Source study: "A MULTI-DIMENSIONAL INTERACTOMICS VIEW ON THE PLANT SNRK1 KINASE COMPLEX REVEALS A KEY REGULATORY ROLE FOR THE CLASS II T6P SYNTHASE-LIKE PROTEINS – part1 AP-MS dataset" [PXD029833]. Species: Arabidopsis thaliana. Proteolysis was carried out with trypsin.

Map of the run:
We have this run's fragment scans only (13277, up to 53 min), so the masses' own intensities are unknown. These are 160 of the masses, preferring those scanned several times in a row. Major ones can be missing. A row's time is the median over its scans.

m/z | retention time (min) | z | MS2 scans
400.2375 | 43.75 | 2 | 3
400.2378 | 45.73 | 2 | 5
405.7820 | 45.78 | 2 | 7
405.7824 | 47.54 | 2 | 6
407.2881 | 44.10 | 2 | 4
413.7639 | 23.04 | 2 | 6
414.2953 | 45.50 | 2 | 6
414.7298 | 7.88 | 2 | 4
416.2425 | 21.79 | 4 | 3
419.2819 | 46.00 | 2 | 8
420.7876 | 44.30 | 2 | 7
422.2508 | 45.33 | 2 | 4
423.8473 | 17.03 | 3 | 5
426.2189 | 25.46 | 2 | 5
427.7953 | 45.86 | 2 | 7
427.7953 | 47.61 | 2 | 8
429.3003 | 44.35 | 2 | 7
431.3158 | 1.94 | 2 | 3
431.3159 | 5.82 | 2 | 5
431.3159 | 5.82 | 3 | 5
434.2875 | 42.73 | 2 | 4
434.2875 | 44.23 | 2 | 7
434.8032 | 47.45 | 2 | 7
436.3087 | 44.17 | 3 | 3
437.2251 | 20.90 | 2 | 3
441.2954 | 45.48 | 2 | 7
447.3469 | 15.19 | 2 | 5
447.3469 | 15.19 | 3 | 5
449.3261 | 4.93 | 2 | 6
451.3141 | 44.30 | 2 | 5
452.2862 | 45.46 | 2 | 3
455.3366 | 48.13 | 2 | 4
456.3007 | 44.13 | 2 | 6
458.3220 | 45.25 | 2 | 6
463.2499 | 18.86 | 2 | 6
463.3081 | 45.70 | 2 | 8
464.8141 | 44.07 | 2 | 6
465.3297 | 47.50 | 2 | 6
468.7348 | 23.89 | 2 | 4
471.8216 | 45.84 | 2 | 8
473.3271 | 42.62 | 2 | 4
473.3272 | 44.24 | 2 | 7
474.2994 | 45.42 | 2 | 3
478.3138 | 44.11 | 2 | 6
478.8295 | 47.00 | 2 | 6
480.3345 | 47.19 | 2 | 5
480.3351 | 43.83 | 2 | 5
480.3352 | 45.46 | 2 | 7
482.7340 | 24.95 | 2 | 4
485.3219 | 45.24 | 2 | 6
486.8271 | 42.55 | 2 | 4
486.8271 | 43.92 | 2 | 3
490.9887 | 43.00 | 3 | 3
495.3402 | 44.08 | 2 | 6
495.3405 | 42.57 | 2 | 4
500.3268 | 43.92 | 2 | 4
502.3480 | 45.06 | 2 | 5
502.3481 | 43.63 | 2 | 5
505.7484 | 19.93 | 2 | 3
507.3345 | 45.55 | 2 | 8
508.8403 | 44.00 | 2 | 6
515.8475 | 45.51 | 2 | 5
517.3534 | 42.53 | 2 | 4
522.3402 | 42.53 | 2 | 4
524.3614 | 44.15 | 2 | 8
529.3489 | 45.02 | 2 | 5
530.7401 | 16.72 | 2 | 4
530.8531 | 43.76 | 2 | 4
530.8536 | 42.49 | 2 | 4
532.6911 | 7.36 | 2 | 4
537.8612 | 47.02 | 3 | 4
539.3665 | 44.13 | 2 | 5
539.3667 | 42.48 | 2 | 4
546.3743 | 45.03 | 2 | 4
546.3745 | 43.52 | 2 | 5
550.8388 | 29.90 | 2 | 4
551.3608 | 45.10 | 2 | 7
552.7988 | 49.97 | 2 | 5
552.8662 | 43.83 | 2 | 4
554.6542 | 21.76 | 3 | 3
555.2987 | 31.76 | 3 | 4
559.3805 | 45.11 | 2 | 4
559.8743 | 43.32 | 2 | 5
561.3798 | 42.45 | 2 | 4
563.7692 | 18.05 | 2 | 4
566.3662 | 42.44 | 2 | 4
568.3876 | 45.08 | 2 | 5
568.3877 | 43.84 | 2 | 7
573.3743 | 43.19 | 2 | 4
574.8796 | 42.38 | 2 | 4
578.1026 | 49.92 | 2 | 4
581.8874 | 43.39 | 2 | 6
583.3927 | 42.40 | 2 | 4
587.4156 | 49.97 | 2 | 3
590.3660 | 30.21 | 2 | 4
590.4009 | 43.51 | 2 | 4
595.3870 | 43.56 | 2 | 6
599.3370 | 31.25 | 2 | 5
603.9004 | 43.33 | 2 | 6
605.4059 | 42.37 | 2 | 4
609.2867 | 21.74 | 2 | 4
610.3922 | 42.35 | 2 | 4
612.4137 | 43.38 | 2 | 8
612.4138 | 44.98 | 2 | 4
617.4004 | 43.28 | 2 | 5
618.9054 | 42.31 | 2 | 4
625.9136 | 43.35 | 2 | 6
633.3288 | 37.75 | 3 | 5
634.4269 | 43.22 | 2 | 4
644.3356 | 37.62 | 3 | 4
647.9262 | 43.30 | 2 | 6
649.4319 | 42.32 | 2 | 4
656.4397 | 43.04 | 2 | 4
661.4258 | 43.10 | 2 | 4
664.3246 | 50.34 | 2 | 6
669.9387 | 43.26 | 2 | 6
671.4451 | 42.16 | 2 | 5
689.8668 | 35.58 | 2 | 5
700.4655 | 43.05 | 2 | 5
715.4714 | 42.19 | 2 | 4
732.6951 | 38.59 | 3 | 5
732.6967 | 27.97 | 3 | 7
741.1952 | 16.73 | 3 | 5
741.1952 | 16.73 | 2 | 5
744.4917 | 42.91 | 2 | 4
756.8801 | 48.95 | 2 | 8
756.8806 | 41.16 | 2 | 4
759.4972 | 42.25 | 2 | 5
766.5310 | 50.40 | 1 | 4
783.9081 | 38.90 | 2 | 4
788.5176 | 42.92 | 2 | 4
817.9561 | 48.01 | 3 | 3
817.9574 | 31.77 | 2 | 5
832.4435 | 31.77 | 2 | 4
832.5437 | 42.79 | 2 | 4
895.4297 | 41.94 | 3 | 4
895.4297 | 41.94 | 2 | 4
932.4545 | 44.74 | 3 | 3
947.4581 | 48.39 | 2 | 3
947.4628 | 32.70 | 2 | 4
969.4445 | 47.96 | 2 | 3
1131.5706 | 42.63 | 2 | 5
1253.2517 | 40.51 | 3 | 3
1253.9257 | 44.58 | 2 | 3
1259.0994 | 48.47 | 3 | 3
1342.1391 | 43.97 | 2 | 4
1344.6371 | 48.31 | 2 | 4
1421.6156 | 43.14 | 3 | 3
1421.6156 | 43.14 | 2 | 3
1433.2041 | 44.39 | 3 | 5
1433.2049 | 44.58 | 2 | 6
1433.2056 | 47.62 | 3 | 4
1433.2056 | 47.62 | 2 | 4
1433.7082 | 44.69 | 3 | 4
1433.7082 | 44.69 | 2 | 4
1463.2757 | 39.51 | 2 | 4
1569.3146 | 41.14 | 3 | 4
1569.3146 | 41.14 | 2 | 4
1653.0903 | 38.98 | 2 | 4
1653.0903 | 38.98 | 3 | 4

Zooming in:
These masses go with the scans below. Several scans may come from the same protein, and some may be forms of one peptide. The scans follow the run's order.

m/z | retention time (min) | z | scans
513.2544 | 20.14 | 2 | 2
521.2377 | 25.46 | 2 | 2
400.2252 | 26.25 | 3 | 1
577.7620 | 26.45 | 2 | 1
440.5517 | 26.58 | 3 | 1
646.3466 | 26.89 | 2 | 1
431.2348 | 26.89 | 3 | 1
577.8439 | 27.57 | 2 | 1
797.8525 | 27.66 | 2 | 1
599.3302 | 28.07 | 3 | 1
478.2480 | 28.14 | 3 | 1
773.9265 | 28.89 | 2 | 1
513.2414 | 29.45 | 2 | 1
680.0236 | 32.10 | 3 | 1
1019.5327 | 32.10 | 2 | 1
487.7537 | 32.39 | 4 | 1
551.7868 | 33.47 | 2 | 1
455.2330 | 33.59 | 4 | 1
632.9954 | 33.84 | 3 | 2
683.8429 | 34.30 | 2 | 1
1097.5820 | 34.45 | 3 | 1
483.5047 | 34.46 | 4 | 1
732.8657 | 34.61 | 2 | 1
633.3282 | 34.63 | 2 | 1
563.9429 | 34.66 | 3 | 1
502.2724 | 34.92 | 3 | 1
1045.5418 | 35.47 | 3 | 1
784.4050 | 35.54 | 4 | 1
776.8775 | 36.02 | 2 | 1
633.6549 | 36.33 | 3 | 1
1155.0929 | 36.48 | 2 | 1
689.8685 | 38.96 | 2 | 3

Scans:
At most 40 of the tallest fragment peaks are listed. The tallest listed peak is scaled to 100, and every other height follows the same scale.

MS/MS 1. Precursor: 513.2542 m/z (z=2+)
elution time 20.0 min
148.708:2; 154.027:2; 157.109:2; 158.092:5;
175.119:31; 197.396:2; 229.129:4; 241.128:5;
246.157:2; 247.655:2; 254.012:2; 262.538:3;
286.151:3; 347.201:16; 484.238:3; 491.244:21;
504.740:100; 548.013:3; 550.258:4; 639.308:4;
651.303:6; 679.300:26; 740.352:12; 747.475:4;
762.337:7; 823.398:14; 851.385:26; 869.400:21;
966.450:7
Possible peptides:
1) RETYETAR - high, 99%
Peak annotations: y1-H2O 157.109 | y1-NH3 158.092 | y1 175.119 | y2-NH3 229.129 | y2 246.157 | b2 286.151 | y3 347.201 | p-NH3 2+ 504.740 | b4 550.258 | y5 639.308 | a5 651.303 | b5 679.300 | y6 740.352 | b6-H2O 762.337 | b7 851.385 | y7 869.400

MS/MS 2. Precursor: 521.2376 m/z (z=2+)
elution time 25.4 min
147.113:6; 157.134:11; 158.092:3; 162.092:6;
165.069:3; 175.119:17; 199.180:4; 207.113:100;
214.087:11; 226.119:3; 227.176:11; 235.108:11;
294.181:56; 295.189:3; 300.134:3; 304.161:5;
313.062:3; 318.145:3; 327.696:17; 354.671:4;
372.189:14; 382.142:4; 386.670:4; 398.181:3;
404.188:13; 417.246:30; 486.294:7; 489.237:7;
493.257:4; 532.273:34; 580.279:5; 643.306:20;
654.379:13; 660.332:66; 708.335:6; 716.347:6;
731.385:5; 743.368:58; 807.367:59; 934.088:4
Possible peptides:
1) SFM[Oxidation]QDLER - high, 99%
Peak annotations: y1-NH3 158.092 | y1 175.119 | a2 207.113 | b2 235.108 | y2 304.161 | b3-CH4SO 318.145 | y6-CH4SO 2+ 372.189 | b3 382.142 | y6 2+ 404.188 | y3 417.246 | p-CH4SO 2+ 489.237 | y4 532.273 | y5-NH3 643.306 | y5 660.332 | y6-CH4SO 743.368 | y6 807.367

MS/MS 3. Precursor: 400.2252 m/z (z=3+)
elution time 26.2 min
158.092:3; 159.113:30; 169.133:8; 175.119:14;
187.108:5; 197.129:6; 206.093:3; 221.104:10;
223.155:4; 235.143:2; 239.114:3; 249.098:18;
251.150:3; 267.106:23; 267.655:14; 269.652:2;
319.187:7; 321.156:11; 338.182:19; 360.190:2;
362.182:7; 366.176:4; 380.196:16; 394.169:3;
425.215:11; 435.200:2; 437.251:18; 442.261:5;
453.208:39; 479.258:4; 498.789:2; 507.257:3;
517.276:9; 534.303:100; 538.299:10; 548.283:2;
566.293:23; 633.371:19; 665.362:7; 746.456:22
Possible peptides:
1) SVEHIVPVYR - high, 99%
Peak annotations: y1-NH3 158.092 | a2 159.113 | VP-CO internal 169.133 | y1 175.119 | b2 187.108 | VP internal 197.129 | HI-CO internal 223.155 | HI internal 251.150 | y4 2+ 267.655 | y2-NH3 321.156 | y2 338.182 | PVY internal 360.190 | EHI-H2O internal 362.182 | VEH internal 366.176 | EHI internal 380.196 | a4 425.215 | b4-H2O 435.200 | y3 437.251 | y7 2+ 442.261 | b4 453.208 | VEHI internal 479.258 | y4-NH3 517.276 | y4 534.303 | a5 538.299 | b5-H2O 548.283 | b5 566.293 | y5 633.371 | b6 665.362 | y6 746.456

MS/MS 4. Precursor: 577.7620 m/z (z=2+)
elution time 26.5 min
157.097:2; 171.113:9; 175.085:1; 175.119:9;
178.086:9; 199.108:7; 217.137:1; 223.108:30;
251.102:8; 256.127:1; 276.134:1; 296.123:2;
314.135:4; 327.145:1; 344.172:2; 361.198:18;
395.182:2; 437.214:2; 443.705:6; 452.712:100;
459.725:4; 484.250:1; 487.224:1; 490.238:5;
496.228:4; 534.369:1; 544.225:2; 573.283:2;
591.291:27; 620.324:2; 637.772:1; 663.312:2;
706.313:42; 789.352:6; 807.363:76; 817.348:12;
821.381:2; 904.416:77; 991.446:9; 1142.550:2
Possible peptides:
1) YSPTDTEWR - high, 99%
Peak annotations: PT-CO internal 171.113 | y1 175.119 | PT internal 199.108 | a2 223.108 | b2 251.102 | PTD-H2O internal 296.123 | PTD internal 314.135 | y2-NH3 344.172 | y2 361.198 | y6-H2O 2+ 395.182 | y7-H2O 2+ 443.705 | y7 2+ 452.712 | y8-H2O 2+ 487.224 | y3 490.238 | y8 2+ 496.228 | PTDTE internal 544.225 | y4-H2O 573.283 | y4 591.291 | y5 706.313 | y6-H2O 789.352 | y6 807.363 | y7 904.416 | y8 991.446

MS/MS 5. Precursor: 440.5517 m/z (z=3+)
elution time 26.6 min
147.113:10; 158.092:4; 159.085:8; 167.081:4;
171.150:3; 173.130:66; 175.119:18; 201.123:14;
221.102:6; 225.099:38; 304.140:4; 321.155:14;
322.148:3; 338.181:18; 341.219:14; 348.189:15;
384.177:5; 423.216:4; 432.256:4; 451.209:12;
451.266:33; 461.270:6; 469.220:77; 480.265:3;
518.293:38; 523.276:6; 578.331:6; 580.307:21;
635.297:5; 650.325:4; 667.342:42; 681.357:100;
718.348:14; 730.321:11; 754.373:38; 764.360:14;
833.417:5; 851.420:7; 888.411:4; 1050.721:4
Possible peptides:
1) HSPFPSSEIYR - high, 99%
Peak annotations: y1-NH3 158.092 | y1 175.119 | b2 225.099 | b3-H2O 304.140 | y2-NH3 321.155 | b3 322.148 | y2 338.181 | b4-H2O 451.209 | y3 451.266 | b4 469.220 | y4 580.307 | b6-H2O 635.297 | y5-NH3 650.325 | y5 667.342 | y6 754.373 | y7-H2O 833.417 | y7 851.420

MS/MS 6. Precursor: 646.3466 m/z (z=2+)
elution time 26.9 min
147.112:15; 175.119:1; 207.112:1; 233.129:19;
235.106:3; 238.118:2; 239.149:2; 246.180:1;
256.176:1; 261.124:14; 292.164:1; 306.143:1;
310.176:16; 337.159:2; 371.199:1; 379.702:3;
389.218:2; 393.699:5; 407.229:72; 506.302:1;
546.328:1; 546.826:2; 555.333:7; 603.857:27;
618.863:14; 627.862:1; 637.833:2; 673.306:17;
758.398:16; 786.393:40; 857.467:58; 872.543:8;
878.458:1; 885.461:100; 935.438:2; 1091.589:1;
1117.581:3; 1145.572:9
Possible peptides:
1) VRDGMNLVPYK - high, 99%
Peak annotations: y1 147.112 | PY-CO internal 233.129 | b2-NH3 239.149 | b2 256.176 | PY internal 261.124 | y2-H2O 292.164 | y2 310.176 | b6 2+ 337.159 | b3 371.199 | y3-H2O 389.218 | b7 2+ 393.699 | y3 407.229 | y4 506.302 | p-NH3 2+ 637.833 | b6 673.306 | a7 758.398 | b7 786.393 | a8 857.467 | b8 885.461 | a10 1117.581 | b10 1145.572

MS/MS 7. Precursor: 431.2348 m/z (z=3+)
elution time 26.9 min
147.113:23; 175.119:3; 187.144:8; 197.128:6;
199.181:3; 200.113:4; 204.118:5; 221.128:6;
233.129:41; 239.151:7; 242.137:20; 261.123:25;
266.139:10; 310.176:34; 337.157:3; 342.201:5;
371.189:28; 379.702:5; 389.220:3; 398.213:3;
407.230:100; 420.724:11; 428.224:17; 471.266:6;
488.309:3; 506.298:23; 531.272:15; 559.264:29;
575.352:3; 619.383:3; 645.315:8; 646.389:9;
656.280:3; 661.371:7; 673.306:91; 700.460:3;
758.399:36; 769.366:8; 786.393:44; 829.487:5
Same neutral mass as scan 6, at another charge and at about the same time. Recurring here: that scan's b6, b6 2+, b7, y1, y2, y3 and y4.
Possible peptides:
1) VRDGMNLVPYK - high, 99%
Peak annotations: y1 147.113 | VP internal 197.128 | y3 2+ 204.118 | PY-CO internal 233.129 | b2-NH3 239.151 | PY internal 261.123 | y2 310.176 | b6 2+ 337.157 | y3-H2O 389.220 | y10 3+ 398.213 | y3 407.230 | b4 428.224 | y4 506.298 | a5 531.272 | b5 559.264 | y5 619.383 | a6 645.315 | b6-NH3 656.280 | b6 673.306 | a7 758.399 | b7-NH3 769.366 | b7 786.393

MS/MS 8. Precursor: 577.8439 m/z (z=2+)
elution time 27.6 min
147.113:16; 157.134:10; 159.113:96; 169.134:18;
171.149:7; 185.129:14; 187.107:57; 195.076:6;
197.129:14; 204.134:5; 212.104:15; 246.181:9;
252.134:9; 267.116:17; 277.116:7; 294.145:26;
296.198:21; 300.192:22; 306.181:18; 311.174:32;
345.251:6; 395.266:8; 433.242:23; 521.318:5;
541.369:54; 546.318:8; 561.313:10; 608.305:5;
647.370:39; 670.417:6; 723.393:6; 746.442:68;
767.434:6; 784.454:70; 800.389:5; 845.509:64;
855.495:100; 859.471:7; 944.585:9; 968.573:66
Possible peptides:
1) SVLANEPVVVK - high, 99%
Peak annotations: y1 147.113 | LA-CO internal 157.134 | a2 159.113 | PV-CO internal 169.134 | LA internal 185.129 | b2 187.107 | PV internal 197.129 | y2 246.181 | PVV internal 296.198 | b3 300.192 | y3 345.251 | PVVV internal 395.266 | y5 541.369 | y6 670.417 | y7-NH3 767.434 | y7 784.454 | y8 855.495 | y9 968.573

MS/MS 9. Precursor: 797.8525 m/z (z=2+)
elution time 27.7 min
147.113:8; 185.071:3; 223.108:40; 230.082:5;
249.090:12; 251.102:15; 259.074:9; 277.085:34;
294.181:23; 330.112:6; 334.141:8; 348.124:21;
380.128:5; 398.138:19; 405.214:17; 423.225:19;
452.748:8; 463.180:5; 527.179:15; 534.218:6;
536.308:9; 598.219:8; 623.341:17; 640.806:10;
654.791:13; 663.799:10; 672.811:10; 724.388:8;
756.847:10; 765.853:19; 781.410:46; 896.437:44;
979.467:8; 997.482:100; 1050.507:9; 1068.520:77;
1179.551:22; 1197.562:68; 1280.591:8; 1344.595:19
Possible peptides:
1) SYM[Oxidation]EATDGTSIEFK - high, 99%
Peak annotations: y1 147.113 | a2 223.108 | M[Oxidation]E-CO internal 249.090 | b2 251.102 | M[Oxidation]E-H2O internal 259.074 | M[Oxidation]E internal 277.085 | y2 294.181 | M[Oxidation]EA-H2O internal 330.112 | b3-CH4SO 334.141 | M[Oxidation]EA internal 348.124 | b3-H2O 380.128 | b3 398.138 | y3-H2O 405.214 | y3 423.225 | b4-CH4SO 463.180 | b4 527.179 | b5-CH4SO 534.218 | y4 536.308 | b5 598.219 | y5 623.341 | y12-H2O 2+ 663.799 | y6 724.388 | p-CH4SO 2+ 765.853 | y7 781.410 | y8 896.437 | y9-H2O 979.467 | y9 997.482 | y10-H2O 1050.507 | y10 1068.520 | y11-H2O 1179.551 | y11 1197.562 | y12 1344.595

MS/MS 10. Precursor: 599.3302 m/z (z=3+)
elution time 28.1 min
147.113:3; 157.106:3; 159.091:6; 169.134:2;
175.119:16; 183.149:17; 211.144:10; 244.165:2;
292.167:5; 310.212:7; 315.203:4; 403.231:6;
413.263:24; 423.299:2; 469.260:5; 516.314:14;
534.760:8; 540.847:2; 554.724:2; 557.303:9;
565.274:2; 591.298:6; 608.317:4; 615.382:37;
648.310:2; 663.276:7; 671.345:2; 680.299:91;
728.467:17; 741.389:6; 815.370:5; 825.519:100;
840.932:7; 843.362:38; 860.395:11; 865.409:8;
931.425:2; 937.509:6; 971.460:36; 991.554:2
Possible peptides:
1) RYGTSDYKPIVLIDR - high, 99%
Peak annotations: y1 175.119 | PI-CO internal 183.149 | PI internal 211.144 | YK internal 292.167 | PIV internal 310.212 | y3 403.231 | y7 2+ 413.263 | PIVL internal 423.299 | y4 516.314 | b9 2+ 534.760 | b5 565.274 | b10 2+ 591.298 | y5 615.382 | b6-NH3 663.276 | b6 680.299 | y6 728.467 | a7 815.370 | y7 825.519 | b7 843.362 | b8 971.460

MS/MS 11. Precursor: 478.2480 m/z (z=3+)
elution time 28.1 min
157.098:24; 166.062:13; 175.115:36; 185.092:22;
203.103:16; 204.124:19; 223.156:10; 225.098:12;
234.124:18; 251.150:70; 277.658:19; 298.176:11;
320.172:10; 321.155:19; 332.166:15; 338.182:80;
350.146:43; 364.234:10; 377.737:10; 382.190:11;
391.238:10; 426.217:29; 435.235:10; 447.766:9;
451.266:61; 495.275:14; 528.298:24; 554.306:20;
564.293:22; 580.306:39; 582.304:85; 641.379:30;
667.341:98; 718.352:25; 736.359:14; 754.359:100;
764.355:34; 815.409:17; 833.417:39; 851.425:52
Against scan 5, the neutral mass is about 113.09 Da heavier. Recurring here: scan 5's y3, y4, y5 and y7. Shifted by that mass: that scan's b2 to 338.182 (b3 here), b3 to 435.235 (b4 here), b4 to 582.304 (b5 here).
Possible peptides:
1) LHSPFPSSEIYR - high, 99%
Peak annotations: SP-CO internal 157.098 | SP internal 185.092 | a2 223.156 | HS internal 225.098 | b2 251.150 | b3-H2O 320.172 | y2-NH3 321.155 | b3 338.182 | y7 2+ 426.217 | b4 435.235 | y3 451.266 | a5 554.306 | b5-H2O 564.293 | y4 580.306 | b5 582.304 | y5 667.341 | y6-H2O 736.359 | y7-H2O 833.417 | y7 851.425

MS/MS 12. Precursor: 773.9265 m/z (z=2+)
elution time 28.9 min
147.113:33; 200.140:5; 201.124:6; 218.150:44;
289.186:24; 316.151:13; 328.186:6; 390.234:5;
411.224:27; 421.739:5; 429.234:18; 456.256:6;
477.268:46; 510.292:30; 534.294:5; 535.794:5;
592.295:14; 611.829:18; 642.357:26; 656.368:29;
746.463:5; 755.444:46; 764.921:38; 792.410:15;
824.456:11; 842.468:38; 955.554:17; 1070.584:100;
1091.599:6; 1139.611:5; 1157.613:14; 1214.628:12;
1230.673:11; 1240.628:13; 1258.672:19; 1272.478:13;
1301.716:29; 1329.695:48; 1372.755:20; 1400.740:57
Possible peptides:
1) GRLESVLSLDSTAAK - high, 99%
Peak annotations: y1 147.113 | y2-H2O 200.140 | y2-NH3 201.124 | y2 218.150 | y3 289.186 | ESV internal 316.151 | y4 390.234 | b8 2+ 421.739 | LESV internal 429.234 | b4 456.256 | y5 477.268 | b10 2+ 535.794 | y6 592.295 | b6 642.357 | b7 755.444 | p-H2O 2+ 764.921 | y8 792.410 | b8-H2O 824.456 | b8 842.468 | b9 955.554 | b10 1070.584 | y11 1091.599 | b11-H2O 1139.611 | b11 1157.613 | a12 1230.673 | b12 1258.672 | b13 1329.695 | b14 1400.740

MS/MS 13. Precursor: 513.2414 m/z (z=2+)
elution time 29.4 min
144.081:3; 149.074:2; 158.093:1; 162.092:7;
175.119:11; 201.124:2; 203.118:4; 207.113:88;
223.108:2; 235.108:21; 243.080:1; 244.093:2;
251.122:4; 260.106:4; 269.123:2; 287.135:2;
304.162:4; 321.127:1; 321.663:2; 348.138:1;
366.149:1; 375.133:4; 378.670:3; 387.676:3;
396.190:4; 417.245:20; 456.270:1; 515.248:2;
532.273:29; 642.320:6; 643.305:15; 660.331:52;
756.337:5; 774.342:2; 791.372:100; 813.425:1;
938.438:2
Relative to scan 2, the neutral mass is about 15.99 Da lighter. The peaks in common include scan 2's b2, y1, y2, y3, y4 and y5. Moved by the same mass, divided by the ion's charge: scan 2's b3 to 366.149, y6 to 791.372, y6 2+ to 396.190.
Possible peptides:
1) SFMQDLER - high, 99%
Peak annotations: y1-NH3 158.093 | y1 175.119 | a2 207.113 | b2 235.108 | QD internal 244.093 | MQ internal 260.106 | y2-NH3 287.135 | y2 304.162 | y5-H2O 2+ 321.663 | b3-H2O 348.138 | b3 366.149 | MQD internal 375.133 | y6-NH3 2+ 387.676 | y6 2+ 396.190 | y3 417.245 | y4-NH3 515.248 | y4 532.273 | y5-H2O 642.320 | y5-NH3 643.305 | y5 660.331 | y6-NH3 774.342 | y6 791.372 | y7 938.438

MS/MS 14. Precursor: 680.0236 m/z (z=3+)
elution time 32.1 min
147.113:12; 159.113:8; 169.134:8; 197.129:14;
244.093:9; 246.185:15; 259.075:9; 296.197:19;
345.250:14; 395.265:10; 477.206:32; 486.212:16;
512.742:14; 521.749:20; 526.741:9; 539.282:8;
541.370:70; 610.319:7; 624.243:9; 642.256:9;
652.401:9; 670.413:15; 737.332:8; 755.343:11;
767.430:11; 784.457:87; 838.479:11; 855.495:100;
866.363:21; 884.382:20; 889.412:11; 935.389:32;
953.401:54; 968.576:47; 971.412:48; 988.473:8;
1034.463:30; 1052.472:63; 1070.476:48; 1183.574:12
Relative to scan 8, this peptide measures about 883.38 Da heavier. Shared peaks include that scan's y1, y2, y3, y5, y6, y7, y8 and y9. Shifted by that mass: scan 8's b2 to 1070.476 (b9 here), b3 to 1183.574 (b10 here).
Possible peptides:
1) EM[Oxidation]LDHLESVLANEPVVVK - high, 99%
Peak annotations: y1 147.113 | PV-CO internal 169.134 | PV internal 197.129 | NE internal 244.093 | y2 246.185 | b2-H2O 259.075 | PVV internal 296.197 | y3 345.250 | PVVV internal 395.265 | b8-H2O 2+ 477.206 | b8 2+ 486.212 | b9-H2O 2+ 526.741 | y5 541.370 | b5-H2O 624.243 | b5 642.256 | y6-H2O 652.401 | y6 670.413 | b6-H2O 737.332 | b6 755.343 | y14 2+ 767.430 | y7 784.457 | y8-NH3 838.479 | y8 855.495 | b7-H2O 866.363 | b7 884.382 | b8-H2O 953.401 | y9 968.576 | b8 971.412 | b9-H2O 1052.472 | b9 1070.476 | b10 1183.574

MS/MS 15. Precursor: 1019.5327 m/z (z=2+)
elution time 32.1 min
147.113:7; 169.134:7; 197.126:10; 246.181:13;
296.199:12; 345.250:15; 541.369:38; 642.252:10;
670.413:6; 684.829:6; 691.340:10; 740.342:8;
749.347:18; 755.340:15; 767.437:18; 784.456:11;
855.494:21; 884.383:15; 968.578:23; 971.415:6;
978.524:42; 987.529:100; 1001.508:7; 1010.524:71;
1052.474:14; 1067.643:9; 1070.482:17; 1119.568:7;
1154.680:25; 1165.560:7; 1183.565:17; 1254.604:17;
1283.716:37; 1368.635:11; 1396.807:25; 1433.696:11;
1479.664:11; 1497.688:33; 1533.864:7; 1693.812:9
The same neutral mass as scan 14, in a different charge state and at about the same time. Recurring here: scan 14's y2, y3, y5, y6, y7, y8, y9 and y14 2+.
Possible peptides:
1) EM[Oxidation]LDHLESVLANEPVVVK - high, 99%
Peak annotations: y1 147.113 | y2 246.181 | PVV internal 296.199 | y3 345.250 | y5 541.369 | b5 642.252 | y6 670.413 | b12 2+ 684.829 | b6-CH4SO 691.340 | b13-H2O 2+ 740.342 | b13 2+ 749.347 | b6 755.340 | y14 2+ 767.437 | y7 784.456 | y8 855.494 | b7 884.383 | y9 968.578 | b8 971.415 | p-CH4SO 2+ 987.529 | p-H2O 2+ 1010.524 | b9-H2O 1052.474 | y10 1067.643 | b9 1070.482 | b10-CH4SO 1119.568 | y11 1154.680 | b10-H2O 1165.560 | b10 1183.565 | b11 1254.604 | y12 1283.716 | b12 1368.635 | y13 1396.807 | b13-CH4SO 1433.696 | b13 1497.688 | y14 1533.864 | b15 1693.812

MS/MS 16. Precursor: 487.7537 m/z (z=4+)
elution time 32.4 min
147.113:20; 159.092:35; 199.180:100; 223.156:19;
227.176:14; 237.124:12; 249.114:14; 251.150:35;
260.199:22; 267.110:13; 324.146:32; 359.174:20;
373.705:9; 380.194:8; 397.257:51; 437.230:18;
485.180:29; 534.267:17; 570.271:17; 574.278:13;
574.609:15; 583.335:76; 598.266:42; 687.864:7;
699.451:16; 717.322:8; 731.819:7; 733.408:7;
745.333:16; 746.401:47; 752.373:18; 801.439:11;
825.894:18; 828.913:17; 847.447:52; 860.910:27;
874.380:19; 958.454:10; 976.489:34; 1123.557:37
Possible peptides:
1) LIAM[Oxidation]EHLFETYWHLK via the M+1 peak - high, 98%
Peak annotations: y1 147.113 | W immonium 159.092 | a2 199.180 | HL-CO internal 223.156 | b2 227.176 | HL internal 251.150 | y2 260.199 | EH internal 267.110 | WH internal 324.146 | y5 2+ 373.705 | EHL internal 380.194 | y3 397.257 | WHL internal 437.230 | AM[Oxidation]EH internal 485.180 | y13 3+ 574.278 | y13 3+ isotope 574.609 | y4 583.335 | y5 746.401 | y13-CH4SO 2+ 828.913 | y6 847.447 | y13 2+ 860.910 | y7 976.489 | y8 1123.557

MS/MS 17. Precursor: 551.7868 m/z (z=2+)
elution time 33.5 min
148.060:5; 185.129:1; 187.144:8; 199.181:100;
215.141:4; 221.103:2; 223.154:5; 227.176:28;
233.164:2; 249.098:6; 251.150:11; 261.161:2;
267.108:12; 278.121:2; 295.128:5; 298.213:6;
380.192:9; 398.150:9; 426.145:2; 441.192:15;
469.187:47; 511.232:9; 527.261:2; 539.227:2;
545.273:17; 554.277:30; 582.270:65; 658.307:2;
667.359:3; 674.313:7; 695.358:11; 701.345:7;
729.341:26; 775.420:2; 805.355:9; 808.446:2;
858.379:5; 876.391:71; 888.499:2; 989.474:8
Possible peptides:
1) LIAMEHLFE - high, 99%
Peak annotations: y1 148.060 | IA internal 185.129 | a2 199.181 | HL-CO internal 223.154 | b2 227.176 | LF-CO internal 233.164 | EH-H2O internal 249.098 | HL internal 251.150 | LF internal 261.161 | EH internal 267.108 | y2 295.128 | b3 298.213 | EHL internal 380.192 | MEH internal 398.150 | AMEH internal 469.187 | MEHL internal 511.232 | y4-H2O 527.261 | y4 545.273 | a6 667.359 | y5 674.313 | b6 695.358 | y6 805.355 | b7 808.446 | y7-H2O 858.379 | y7 876.391 | y8 989.474

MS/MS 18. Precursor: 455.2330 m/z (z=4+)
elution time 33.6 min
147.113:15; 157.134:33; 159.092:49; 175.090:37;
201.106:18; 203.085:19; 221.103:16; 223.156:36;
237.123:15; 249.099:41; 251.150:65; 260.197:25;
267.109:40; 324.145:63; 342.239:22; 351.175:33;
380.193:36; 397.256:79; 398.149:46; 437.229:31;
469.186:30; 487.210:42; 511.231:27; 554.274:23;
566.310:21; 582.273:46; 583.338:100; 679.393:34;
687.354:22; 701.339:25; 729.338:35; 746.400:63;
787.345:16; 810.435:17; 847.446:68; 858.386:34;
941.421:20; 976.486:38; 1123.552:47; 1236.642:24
Possible peptides:
1) IAMEHLFETYWHLK - high, 99%
Peak annotations: y1 147.113 | a2 157.134 | W immonium 159.092 | AM-CO internal 175.090 | AM internal 203.085 | HL-CO internal 223.156 | EH-H2O internal 249.099 | HL internal 251.150 | y2 260.197 | EH internal 267.109 | WH internal 324.145 | EHL internal 380.193 | y3 397.256 | MEH internal 398.149 | WHL internal 437.229 | AMEH internal 469.186 | YWH internal 487.210 | MEHL internal 511.231 | a5 554.274 | y4-NH3 566.310 | b5 582.273 | y4 583.338 | y10 2+ 687.354 | y5 746.400 | y6 847.446 | y7 976.486 | y8 1123.552 | y9 1236.642

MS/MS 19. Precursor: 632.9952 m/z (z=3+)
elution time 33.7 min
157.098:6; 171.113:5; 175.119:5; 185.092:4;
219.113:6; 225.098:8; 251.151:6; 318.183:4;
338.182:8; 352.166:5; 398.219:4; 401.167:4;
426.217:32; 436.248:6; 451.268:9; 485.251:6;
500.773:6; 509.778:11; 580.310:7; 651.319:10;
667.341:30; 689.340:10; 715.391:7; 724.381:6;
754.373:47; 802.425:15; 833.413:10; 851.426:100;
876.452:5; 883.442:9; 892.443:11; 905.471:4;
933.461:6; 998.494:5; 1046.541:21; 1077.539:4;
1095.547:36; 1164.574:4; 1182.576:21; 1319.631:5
Compared with scan 11, this peptide measures about 464.24 Da heavier. The peaks in common include scan 11's y3, y4, y5, y7 and y7 2+. Shifted by that mass: that scan's b2 to 715.391 (b6 here), b3 to 802.425 (b7 here), b5 to 1046.541 (b9 here).
Possible peptides:
1) LGFFLHSPFPSSEIYR - high, 99%
Peak annotations: SP-CO internal 157.098 | b2 171.113 | y1 175.119 | SP internal 185.092 | HS internal 225.098 | LH internal 251.151 | b3 318.183 | y2 338.182 | GFF internal 352.166 | FLH internal 398.219 | PSSE internal 401.167 | y7 2+ 426.217 | y3 451.268 | FLHS internal 485.251 | y4 580.310 | y11-H2O 2+ 651.319 | y5 667.341 | b6 715.391 | y6 754.373 | b7 802.425 | y7-H2O 833.413 | y7 851.426 | y15-H2O 2+ 883.442 | y15 2+ 892.443 | y8 998.494 | b9 1046.541 | y9-H2O 1077.539 | y9 1095.547 | y10-H2O 1164.574 | y10 1182.576 | y11 1319.631

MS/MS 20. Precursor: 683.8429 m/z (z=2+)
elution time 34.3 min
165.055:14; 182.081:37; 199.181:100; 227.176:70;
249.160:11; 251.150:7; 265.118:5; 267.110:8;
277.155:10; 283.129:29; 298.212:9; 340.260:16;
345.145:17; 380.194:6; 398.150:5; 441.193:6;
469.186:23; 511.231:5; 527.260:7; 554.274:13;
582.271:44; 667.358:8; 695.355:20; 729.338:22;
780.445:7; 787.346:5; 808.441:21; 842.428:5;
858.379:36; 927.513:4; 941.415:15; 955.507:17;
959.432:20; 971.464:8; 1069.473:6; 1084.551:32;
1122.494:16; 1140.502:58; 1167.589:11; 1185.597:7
Relative to scan 17, the neutral mass is about 264.11 Da heavier. Recurring here: scan 17's b2, b3, b6 and b7. Moved by the same mass: that scan's y6 to 1069.473 (y8 here), y7 to 1140.502 (y9 here).
Possible peptides:
1) LIAMEHLFETY - high, 99%
Peak annotations: y1 182.081 | a2 199.181 | b2 227.176 | HL internal 251.150 | y2-H2O 265.118 | EH internal 267.110 | y2 283.129 | b3 298.212 | EHL internal 380.194 | MEH internal 398.150 | AMEH internal 469.186 | MEHL internal 511.231 | EHLF internal 527.260 | a6 667.358 | b6 695.355 | a7 780.445 | b7 808.441 | a8 927.513 | b8 955.507 | y8 1069.473 | b9 1084.551 | y9-H2O 1122.494 | y9 1140.502 | b10-H2O 1167.589 | b10 1185.597

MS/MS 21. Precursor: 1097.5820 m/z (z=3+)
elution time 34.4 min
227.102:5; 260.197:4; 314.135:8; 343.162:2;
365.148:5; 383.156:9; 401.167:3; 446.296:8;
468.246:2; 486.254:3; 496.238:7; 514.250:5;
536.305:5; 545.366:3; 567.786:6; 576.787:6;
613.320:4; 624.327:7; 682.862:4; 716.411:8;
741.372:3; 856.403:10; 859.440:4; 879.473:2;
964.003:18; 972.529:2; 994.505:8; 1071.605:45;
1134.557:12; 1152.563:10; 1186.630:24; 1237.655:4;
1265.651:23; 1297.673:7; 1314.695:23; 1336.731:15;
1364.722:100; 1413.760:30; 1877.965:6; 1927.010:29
Possible peptides:
1) RAIFLDYDGTLVPESSIVQDPSNEVVSVLK - fairly high, 90%
Peak annotations: PE internal 227.102 | y2 260.197 | PES internal 314.135 | VQD internal 343.162 | PESS internal 401.167 | y4 446.296 | PESSI internal 514.250 | y10 2+ 536.305 | y5 545.366 | b10-H2O 2+ 567.786 | b10 2+ 576.787 | PESSIV internal 613.320 | b11-H2O 2+ 624.327 | b12 2+ 682.862 | b6 716.411 | b7 879.473 | y18 2+ 964.003 | b8 994.505 | y10 1071.605 | b10-H2O 1134.557 | b10 1152.563 | y11 1186.630 | a11 1237.655 | b11 1265.651 | y12-NH3 1297.673 | y12 1314.695 | a12 1336.731 | b12 1364.722 | y13 1413.760 | b17 1877.965 | y18 1927.010

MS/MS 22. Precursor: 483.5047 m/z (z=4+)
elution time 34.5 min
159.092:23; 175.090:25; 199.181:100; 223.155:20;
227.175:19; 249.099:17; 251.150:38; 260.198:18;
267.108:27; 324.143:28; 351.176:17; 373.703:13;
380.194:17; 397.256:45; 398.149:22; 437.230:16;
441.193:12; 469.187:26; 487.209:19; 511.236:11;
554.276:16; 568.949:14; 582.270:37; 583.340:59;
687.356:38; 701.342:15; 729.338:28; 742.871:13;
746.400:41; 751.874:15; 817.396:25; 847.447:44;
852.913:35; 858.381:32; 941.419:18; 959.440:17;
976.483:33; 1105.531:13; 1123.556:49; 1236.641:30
Compared with scan 18, the neutral mass is about 113.09 Da heavier. The peaks in common include scan 18's y3, y4, y5, y6, y7, y8, y9 and y10 2+.
Possible peptides:
1) LIAMEHLFETYWHLK - high, 99%
Peak annotations: W immonium 159.092 | a2 199.181 | HL-CO internal 223.155 | b2 227.175 | EH-H2O internal 249.099 | HL internal 251.150 | y2 260.198 | EH internal 267.108 | y5 2+ 373.703 | EHL internal 380.194 | y3 397.256 | MEH internal 398.149 | WHL internal 437.230 | AMEH internal 469.187 | YWH internal 487.209 | MEHL internal 511.236 | y13 3+ 568.949 | y4 583.340 | y10 2+ 687.356 | y11-H2O 2+ 742.871 | y5 746.400 | y11 2+ 751.874 | y12 2+ 817.396 | y6 847.447 | y13 2+ 852.913 | y7 976.483 | y8 1123.556 | y9 1236.641

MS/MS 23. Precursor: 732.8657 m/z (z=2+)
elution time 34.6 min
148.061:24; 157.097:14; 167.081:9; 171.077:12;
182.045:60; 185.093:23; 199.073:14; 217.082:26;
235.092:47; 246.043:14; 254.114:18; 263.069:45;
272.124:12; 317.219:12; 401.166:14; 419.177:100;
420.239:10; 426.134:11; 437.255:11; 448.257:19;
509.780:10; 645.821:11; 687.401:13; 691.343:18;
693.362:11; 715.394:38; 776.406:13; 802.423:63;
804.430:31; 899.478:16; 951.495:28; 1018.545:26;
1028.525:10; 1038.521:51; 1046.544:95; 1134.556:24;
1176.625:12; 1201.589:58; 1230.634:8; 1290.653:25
Compared with scan 19, the neutral mass is about 432.25 Da lighter. Shared peaks include that scan's b6, b7 and b9. Moved by the same mass: that scan's y4 to 148.061 (y1 here), y5 to 235.092 (y2 here), y7 to 419.177 (y4 here).
Possible peptides:
1) LGFFLHSPFPSSE - high, 99%
Peak annotations: y1 148.061 | SP-CO internal 157.097 | SP-H2O internal 167.081 | SP internal 185.093 | y2-H2O 217.082 | y2 235.092 | PSS-H2O internal 254.114 | PSS internal 272.124 | y4-H2O 401.166 | y4 419.177 | a6 687.401 | b6 715.394 | b7 802.423 | b8 899.478 | a9 1018.545 | b9 1046.544 | b11 1230.634

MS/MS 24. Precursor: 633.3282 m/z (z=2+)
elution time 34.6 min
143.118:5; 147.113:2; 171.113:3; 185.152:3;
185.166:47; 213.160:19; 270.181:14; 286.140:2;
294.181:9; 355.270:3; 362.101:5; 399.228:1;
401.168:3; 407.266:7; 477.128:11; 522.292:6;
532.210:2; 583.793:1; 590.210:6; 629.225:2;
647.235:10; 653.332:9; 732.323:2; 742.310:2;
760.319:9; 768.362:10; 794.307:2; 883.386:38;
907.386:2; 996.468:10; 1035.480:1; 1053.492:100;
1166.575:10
Possible peptides:
1) VLGIDDMDIFK - high, 99%
Peak annotations: LG-CO internal 143.118 | y1 147.113 | LG internal 171.113 | a2 185.166 | b2 213.160 | b3 270.181 | GID internal 286.140 | y2 294.181 | DDM internal 362.101 | GIDD internal 401.168 | y3 407.266 | DDMD internal 477.128 | y4 522.292 | y10 2+ 583.793 | y5 653.332 | y6 768.362 | y7 883.386 | y8 996.468 | y9-H2O 1035.480 | y9 1053.492 | y10 1166.575

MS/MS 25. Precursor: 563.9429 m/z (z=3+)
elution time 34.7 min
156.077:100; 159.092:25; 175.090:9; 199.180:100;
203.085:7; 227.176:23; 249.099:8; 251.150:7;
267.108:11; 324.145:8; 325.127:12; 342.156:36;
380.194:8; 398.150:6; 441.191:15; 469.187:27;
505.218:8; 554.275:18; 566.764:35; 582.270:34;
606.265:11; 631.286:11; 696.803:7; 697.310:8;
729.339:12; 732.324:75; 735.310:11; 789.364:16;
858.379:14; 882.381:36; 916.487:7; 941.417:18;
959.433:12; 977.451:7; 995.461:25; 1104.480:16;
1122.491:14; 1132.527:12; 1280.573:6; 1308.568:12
Relative to scan 22, the neutral mass is about 241.18 Da lighter. The peaks in common include that scan's b2. Shifted by that mass: scan 22's y3 to 156.077 (y1 here), y4 to 342.156 (y2 here), y5 to 505.218 (y3 here), y6 to 606.265 (y4 here), y7 to 735.310 (y5 here).
Possible peptides:
1) LIAMEHLFETYWH - high, 99%
Peak annotations: y1 156.077 | W immonium 159.092 | AM-CO internal 175.090 | a2 199.180 | AM internal 203.085 | b2 227.176 | EH-H2O internal 249.099 | HL internal 251.150 | EH internal 267.108 | y2-H2O 324.145 | y2 342.156 | EHL internal 380.194 | MEH internal 398.150 | AMEH internal 469.187 | y3 505.218 | y8 2+ 566.764 | y4 606.265 | y9 2+ 631.286 | y10 2+ 696.803 | y10 2+ isotope 697.310 | y11 2+ 732.324 | y5 735.310 | y6 882.381 | y7-H2O 977.451 | y7 995.461 | y8 1132.527

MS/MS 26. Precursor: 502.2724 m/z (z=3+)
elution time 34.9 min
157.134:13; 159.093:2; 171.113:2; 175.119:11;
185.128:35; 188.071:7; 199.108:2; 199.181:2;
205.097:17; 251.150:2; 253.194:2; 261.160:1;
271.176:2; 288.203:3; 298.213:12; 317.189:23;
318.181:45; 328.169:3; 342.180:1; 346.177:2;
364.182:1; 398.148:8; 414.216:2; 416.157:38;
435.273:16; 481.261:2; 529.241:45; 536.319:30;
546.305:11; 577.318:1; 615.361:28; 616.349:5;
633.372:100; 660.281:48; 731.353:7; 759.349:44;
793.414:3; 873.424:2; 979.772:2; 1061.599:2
Possible peptides:
1) DYHLMVLPTFLR - high, 99%
Peak annotations: PT-CO internal 171.113 | y1 175.119 | PT internal 199.108 | HL internal 251.150 | FL internal 261.160 | y2-NH3 271.176 | y2 288.203 | y5 2+ 317.189 | PTF internal 346.177 | b3-H2O 398.148 | YHL internal 414.216 | b3 416.157 | y3 435.273 | HLMV internal 481.261 | b4 529.241 | y4 536.319 | y5-H2O 615.361 | y5-NH3 616.349 | y5 633.372 | b5 660.281 | a6 731.353 | b6 759.349

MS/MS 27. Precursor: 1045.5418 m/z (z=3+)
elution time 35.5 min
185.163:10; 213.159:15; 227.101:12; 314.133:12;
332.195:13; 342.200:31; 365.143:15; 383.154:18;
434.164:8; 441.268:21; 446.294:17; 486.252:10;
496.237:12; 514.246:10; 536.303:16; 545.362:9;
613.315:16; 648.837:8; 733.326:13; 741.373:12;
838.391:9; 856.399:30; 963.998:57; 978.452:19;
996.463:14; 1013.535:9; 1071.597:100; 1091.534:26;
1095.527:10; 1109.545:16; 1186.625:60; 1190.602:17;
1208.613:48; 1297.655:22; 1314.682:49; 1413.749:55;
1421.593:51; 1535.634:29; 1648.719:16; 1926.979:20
Relative to scan 21, this peptide measures about 156.12 Da lighter. Recurring here: that scan's y5, y10, y10 2+, y11, y12, y13, y18 and y18 2+. Moved by the same mass: that scan's b8 to 838.391 (b7 here), b10 to 996.463 (b9 here), b11 to 1109.545 (b10 here), b12 to 1208.613 (b11 here).
Possible peptides:
1) AIFLDYDGTLVPESSIVQDPSNEVVSVLK - fairly high, 90%
Peak annotations: LV-CO internal 185.163 | LV internal 213.159 | PE internal 227.101 | PES internal 314.133 | b3 332.195 | y4 446.294 | PESSI internal 514.246 | y10 2+ 536.303 | y5 545.362 | PESSIV internal 613.315 | y12-H2O 2+ 648.837 | b7 838.391 | y18 2+ 963.998 | b9-H2O 978.452 | b9 996.463 | y19 2+ 1013.535 | y10 1071.597 | b10-H2O 1091.534 | b10 1109.545 | y11 1186.625 | b11-H2O 1190.602 | b11 1208.613 | y12-NH3 1297.655 | y12 1314.682 | y13 1413.749 | y18 1926.979

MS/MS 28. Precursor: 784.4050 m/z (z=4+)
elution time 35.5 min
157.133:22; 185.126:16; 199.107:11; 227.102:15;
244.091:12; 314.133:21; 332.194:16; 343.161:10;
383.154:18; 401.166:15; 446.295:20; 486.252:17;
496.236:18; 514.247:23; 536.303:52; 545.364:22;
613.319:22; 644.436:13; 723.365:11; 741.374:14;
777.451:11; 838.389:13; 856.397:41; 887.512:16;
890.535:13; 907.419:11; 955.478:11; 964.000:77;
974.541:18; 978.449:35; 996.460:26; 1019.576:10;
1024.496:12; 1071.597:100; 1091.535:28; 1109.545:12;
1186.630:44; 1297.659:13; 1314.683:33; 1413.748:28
Same neutral mass as scan 27, in a different charge state and at about the same time. Recurring here: that scan's y4, y5, y10, y10 2+, y11, y12, y13 and y18 2+.
Possible peptides:
1) AIFLDYDGTLVPESSIVQDPSNEVVSVLK - fairly high, 90%
Peak annotations: a2 157.133 | b2 185.126 | PE-CO internal 199.107 | PE internal 227.102 | QD internal 244.091 | PES internal 314.133 | b3 332.194 | VQD internal 343.161 | PESS internal 401.166 | y4 446.295 | PESSI internal 514.247 | y10 2+ 536.303 | y5 545.364 | PESSIV internal 613.319 | y6 644.436 | b6 723.365 | b7 838.389 | y8 887.512 | y18-NH3 2+ 955.478 | y18 2+ 964.000 | y9 974.541 | b9-H2O 978.449 | b9 996.460 | y10 1071.597 | b10-H2O 1091.535 | b10 1109.545 | y11 1186.630 | y12-NH3 1297.659 | y12 1314.683 | y13 1413.748

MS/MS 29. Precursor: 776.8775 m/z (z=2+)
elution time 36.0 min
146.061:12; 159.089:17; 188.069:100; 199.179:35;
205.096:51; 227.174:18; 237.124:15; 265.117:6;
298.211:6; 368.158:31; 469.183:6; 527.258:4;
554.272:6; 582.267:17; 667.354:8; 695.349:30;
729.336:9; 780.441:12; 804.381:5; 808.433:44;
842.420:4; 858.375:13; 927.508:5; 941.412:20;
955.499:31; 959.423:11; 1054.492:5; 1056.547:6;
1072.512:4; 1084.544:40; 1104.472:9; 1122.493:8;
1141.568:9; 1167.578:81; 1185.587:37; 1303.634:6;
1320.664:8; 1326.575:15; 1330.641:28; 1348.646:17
Compared with scan 25, the neutral mass is about 137.07 Da lighter. The peaks in common include that scan's b2. Moved by the same mass: scan 25's y2 to 205.096 (y1 here), y3 to 368.158 (y2 here).
Possible peptides:
1) LIAMEHLFETYW - high, 99%
Peak annotations: W immonium 159.089 | a2 199.179 | y1 205.096 | b2 227.174 | TY-CO internal 237.124 | TY internal 265.117 | b3 298.211 | y2 368.158 | AMEH internal 469.183 | EHLF internal 527.258 | a6 667.354 | b6 695.349 | a7 780.441 | b7 808.433 | a8 927.508 | b8 955.499 | a9 1056.547 | b9 1084.544 | b10-H2O 1167.578 | b10 1185.587 | a11 1320.664 | y10 1326.575 | b11-H2O 1330.641 | b11 1348.646

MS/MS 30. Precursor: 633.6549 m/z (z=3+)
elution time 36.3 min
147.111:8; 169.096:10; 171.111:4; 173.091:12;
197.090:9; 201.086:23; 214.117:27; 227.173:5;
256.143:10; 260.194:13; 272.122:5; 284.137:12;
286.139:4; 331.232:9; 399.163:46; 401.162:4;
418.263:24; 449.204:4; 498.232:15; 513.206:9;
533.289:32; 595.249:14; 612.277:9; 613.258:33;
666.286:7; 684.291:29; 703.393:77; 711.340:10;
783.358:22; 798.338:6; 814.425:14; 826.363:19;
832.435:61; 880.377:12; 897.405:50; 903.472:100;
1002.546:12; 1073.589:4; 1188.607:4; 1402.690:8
Possible peptides:
1) VNPWDVDAVAEAVN[Deamidated]SALK - high, 99%
Peak annotations: y1 147.111 | AV internal 171.111 | AE-CO internal 173.091 | b2-NH3 197.090 | AE internal 201.086 | b2 214.117 | PW-CO internal 256.143 | y2 260.194 | AEA internal 272.122 | PW internal 284.137 | VDA internal 286.139 | y3 331.232 | PWD internal 399.163 | DVDA internal 401.162 | y4 418.263 | PWDV internal 498.232 | NPWD internal 513.206 | y5 533.289 | b5-NH3 595.249 | b5 612.277 | PWDVD internal 613.258 | PWDVDA internal 684.291 | y7 703.393 | b6 711.340 | y8-H2O 814.425 | b7 826.363 | y8 832.435 | b8-NH3 880.377 | b8 897.405 | y9 903.472 | y10 1002.546 | y11 1073.589 | y12 1188.607 | y14 1402.690

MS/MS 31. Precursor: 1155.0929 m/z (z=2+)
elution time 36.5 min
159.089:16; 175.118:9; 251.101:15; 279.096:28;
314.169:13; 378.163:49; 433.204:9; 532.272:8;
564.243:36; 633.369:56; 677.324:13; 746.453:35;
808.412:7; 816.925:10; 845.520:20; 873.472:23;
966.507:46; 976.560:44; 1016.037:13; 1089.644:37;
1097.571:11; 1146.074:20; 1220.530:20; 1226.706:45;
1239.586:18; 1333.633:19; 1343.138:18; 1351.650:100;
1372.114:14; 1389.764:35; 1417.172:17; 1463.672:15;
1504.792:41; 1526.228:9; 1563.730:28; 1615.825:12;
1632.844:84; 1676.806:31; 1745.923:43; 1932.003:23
Against scan 26, this peptide measures about 804.38 Da heavier. Shared peaks include scan 26's y1 and y5. Shifted by that mass: scan 26's b3 to 1220.530 (b9 here), b6 to 1563.730 (b12 here).
Possible peptides:
1) DYVWIQDYHLMVLPTFLR - high, 99%
Peak annotations: W immonium 159.089 | y1 175.118 | a2 251.101 | b2 279.096 | b3 378.163 | b4 564.243 | y5 633.369 | b5 677.324 | y6 746.453 | y13-NH3 2+ 808.412 | y13 2+ 816.925 | y7 845.520 | y14 2+ 873.472 | y15 2+ 966.507 | y8 976.560 | y16 2+ 1016.037 | y9 1089.644 | y17 2+ 1097.571 | p-H2O 2+ 1146.074 | b9 1220.530 | y10 1226.706 | y11 1389.764 | y12 1504.792 | b12 1563.730 | y13-NH3 1615.825 | y13 1632.844 | b13 1676.806 | y14 1745.923 | y15 1932.003

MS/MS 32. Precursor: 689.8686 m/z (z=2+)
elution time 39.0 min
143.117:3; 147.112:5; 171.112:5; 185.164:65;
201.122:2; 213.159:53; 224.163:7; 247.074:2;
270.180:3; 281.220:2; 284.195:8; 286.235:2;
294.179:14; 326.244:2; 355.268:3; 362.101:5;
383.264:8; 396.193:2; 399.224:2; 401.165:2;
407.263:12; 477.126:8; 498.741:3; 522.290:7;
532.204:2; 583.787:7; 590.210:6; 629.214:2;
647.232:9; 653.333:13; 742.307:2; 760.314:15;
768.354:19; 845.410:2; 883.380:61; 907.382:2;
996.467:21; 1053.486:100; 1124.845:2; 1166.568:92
Against scan 24, this peptide measures about 113.08 Da heavier. Shared peaks include that scan's y4, y5, y6, y7, y8, y9, y10 and y10 2+. Shifted by that mass: that scan's b2 to 326.244 (b3 here), b3 to 383.264 (b4 here).
Possible peptides:
1) LVLGIDDMDIFK - high, 99%
Peak annotations: LG-CO internal 143.117 | y1 147.112 | LG internal 171.112 | a2 185.164 | b2 213.159 | DM internal 247.074 | VLG internal 270.180 | LGI internal 284.195 | y2 294.179 | b3 326.244 | a4 355.268 | DDM internal 362.101 | b4 383.264 | LGID internal 399.224 | GIDD internal 401.165 | y3 407.263 | DDMD internal 477.126 | y8 2+ 498.741 | y4 522.290 | y10 2+ 583.787 | y5 653.333 | y6 768.354 | y7 883.380 | y8 996.467 | y9 1053.486 | y10 1166.568

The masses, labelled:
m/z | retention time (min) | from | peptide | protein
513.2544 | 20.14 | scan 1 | RETYETAR | TPS8
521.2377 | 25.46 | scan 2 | SFM[Oxidation]QDLER | TPS8 (or a close relative)
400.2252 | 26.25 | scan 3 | SVEHIVPVYR | TPS8
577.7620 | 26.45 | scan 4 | YSPTDTEWR | TPS8
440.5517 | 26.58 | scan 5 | HSPFPSSEIYR | TPS8 (or a close relative)
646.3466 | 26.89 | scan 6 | VRDGMNLVPYK | TPS8 (or a close relative)
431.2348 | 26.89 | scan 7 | VRDGMNLVPYK | TPS8 (or a close relative)
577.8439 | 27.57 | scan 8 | SVLANEPVVVK | TPS8 (or a close relative)
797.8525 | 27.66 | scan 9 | SYM[Oxidation]EATDGTSIEFK | TPS8
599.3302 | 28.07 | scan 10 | RYGTSDYKPIVLIDR | TPS8
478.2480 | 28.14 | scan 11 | LHSPFPSSEIYR | TPS8 (or a close relative)
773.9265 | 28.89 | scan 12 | GRLESVLSLDSTAAK | TPS8
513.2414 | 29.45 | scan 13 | SFMQDLER | TPS8 (or a close relative)
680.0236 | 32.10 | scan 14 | EM[Oxidation]LDHLESVLANEPVVVK | TPS8
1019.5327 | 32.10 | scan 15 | EM[Oxidation]LDHLESVLANEPVVVK | TPS8
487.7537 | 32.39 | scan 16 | LIAM[Oxidation]EHLFETYWHLK via the M+1 peak | TPS8
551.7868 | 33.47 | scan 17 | LIAMEHLFE | TPS8
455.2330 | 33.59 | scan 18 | IAMEHLFETYWHLK | TPS8
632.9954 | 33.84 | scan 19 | LGFFLHSPFPSSEIYR | TPS8 (or a close relative)
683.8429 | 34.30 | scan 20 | LIAMEHLFETY | TPS8
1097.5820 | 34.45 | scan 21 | RAIFLDYDGTLVPESSIVQDPSNEVVSVLK | TPS8
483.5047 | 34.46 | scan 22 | LIAMEHLFETYWHLK | TPS8
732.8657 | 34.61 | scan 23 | LGFFLHSPFPSSE | TPS8 (or a close relative)
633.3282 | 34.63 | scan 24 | VLGIDDMDIFK | TPS8
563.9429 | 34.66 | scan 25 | LIAMEHLFETYWH | TPS8
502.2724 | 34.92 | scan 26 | DYHLMVLPTFLR | TPS8 (or a close relative)
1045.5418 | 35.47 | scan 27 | AIFLDYDGTLVPESSIVQDPSNEVVSVLK | TPS8
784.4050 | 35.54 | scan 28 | AIFLDYDGTLVPESSIVQDPSNEVVSVLK | TPS8
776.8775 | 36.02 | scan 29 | LIAMEHLFETYW | TPS8
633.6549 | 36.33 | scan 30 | VNPWDVDAVAEAVN[Deamidated]SALK | TPS8
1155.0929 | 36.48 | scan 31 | DYVWIQDYHLMVLPTFLR | TPS8
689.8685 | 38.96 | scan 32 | LVLGIDDMDIFK | TPS8

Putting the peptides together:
- Scans 1, 2, 3, 4, 5, 6, 7, 8, 9, 10, 11, 12, 13, 14, 15, 16, 17, 18, 19, 20, 21, 22, 23, 24, 25, 26, 27, 28, 29, 30, 31 and 32: 27 peptides of Probable alpha,alpha-trehalose-phosphate synthase [UDP-forming] 8 (TPS8, Q0WUI9). These scans cover residues 198-215, 223-238, 307-321, 334-345, 351-365, 389-396, 401-415, 437-447, 489-506, 534-541, 573-582, 587-616, 669-677, 686-699 and 721-738 of its 856 residues. 8 of the peptides could also come from a close relative.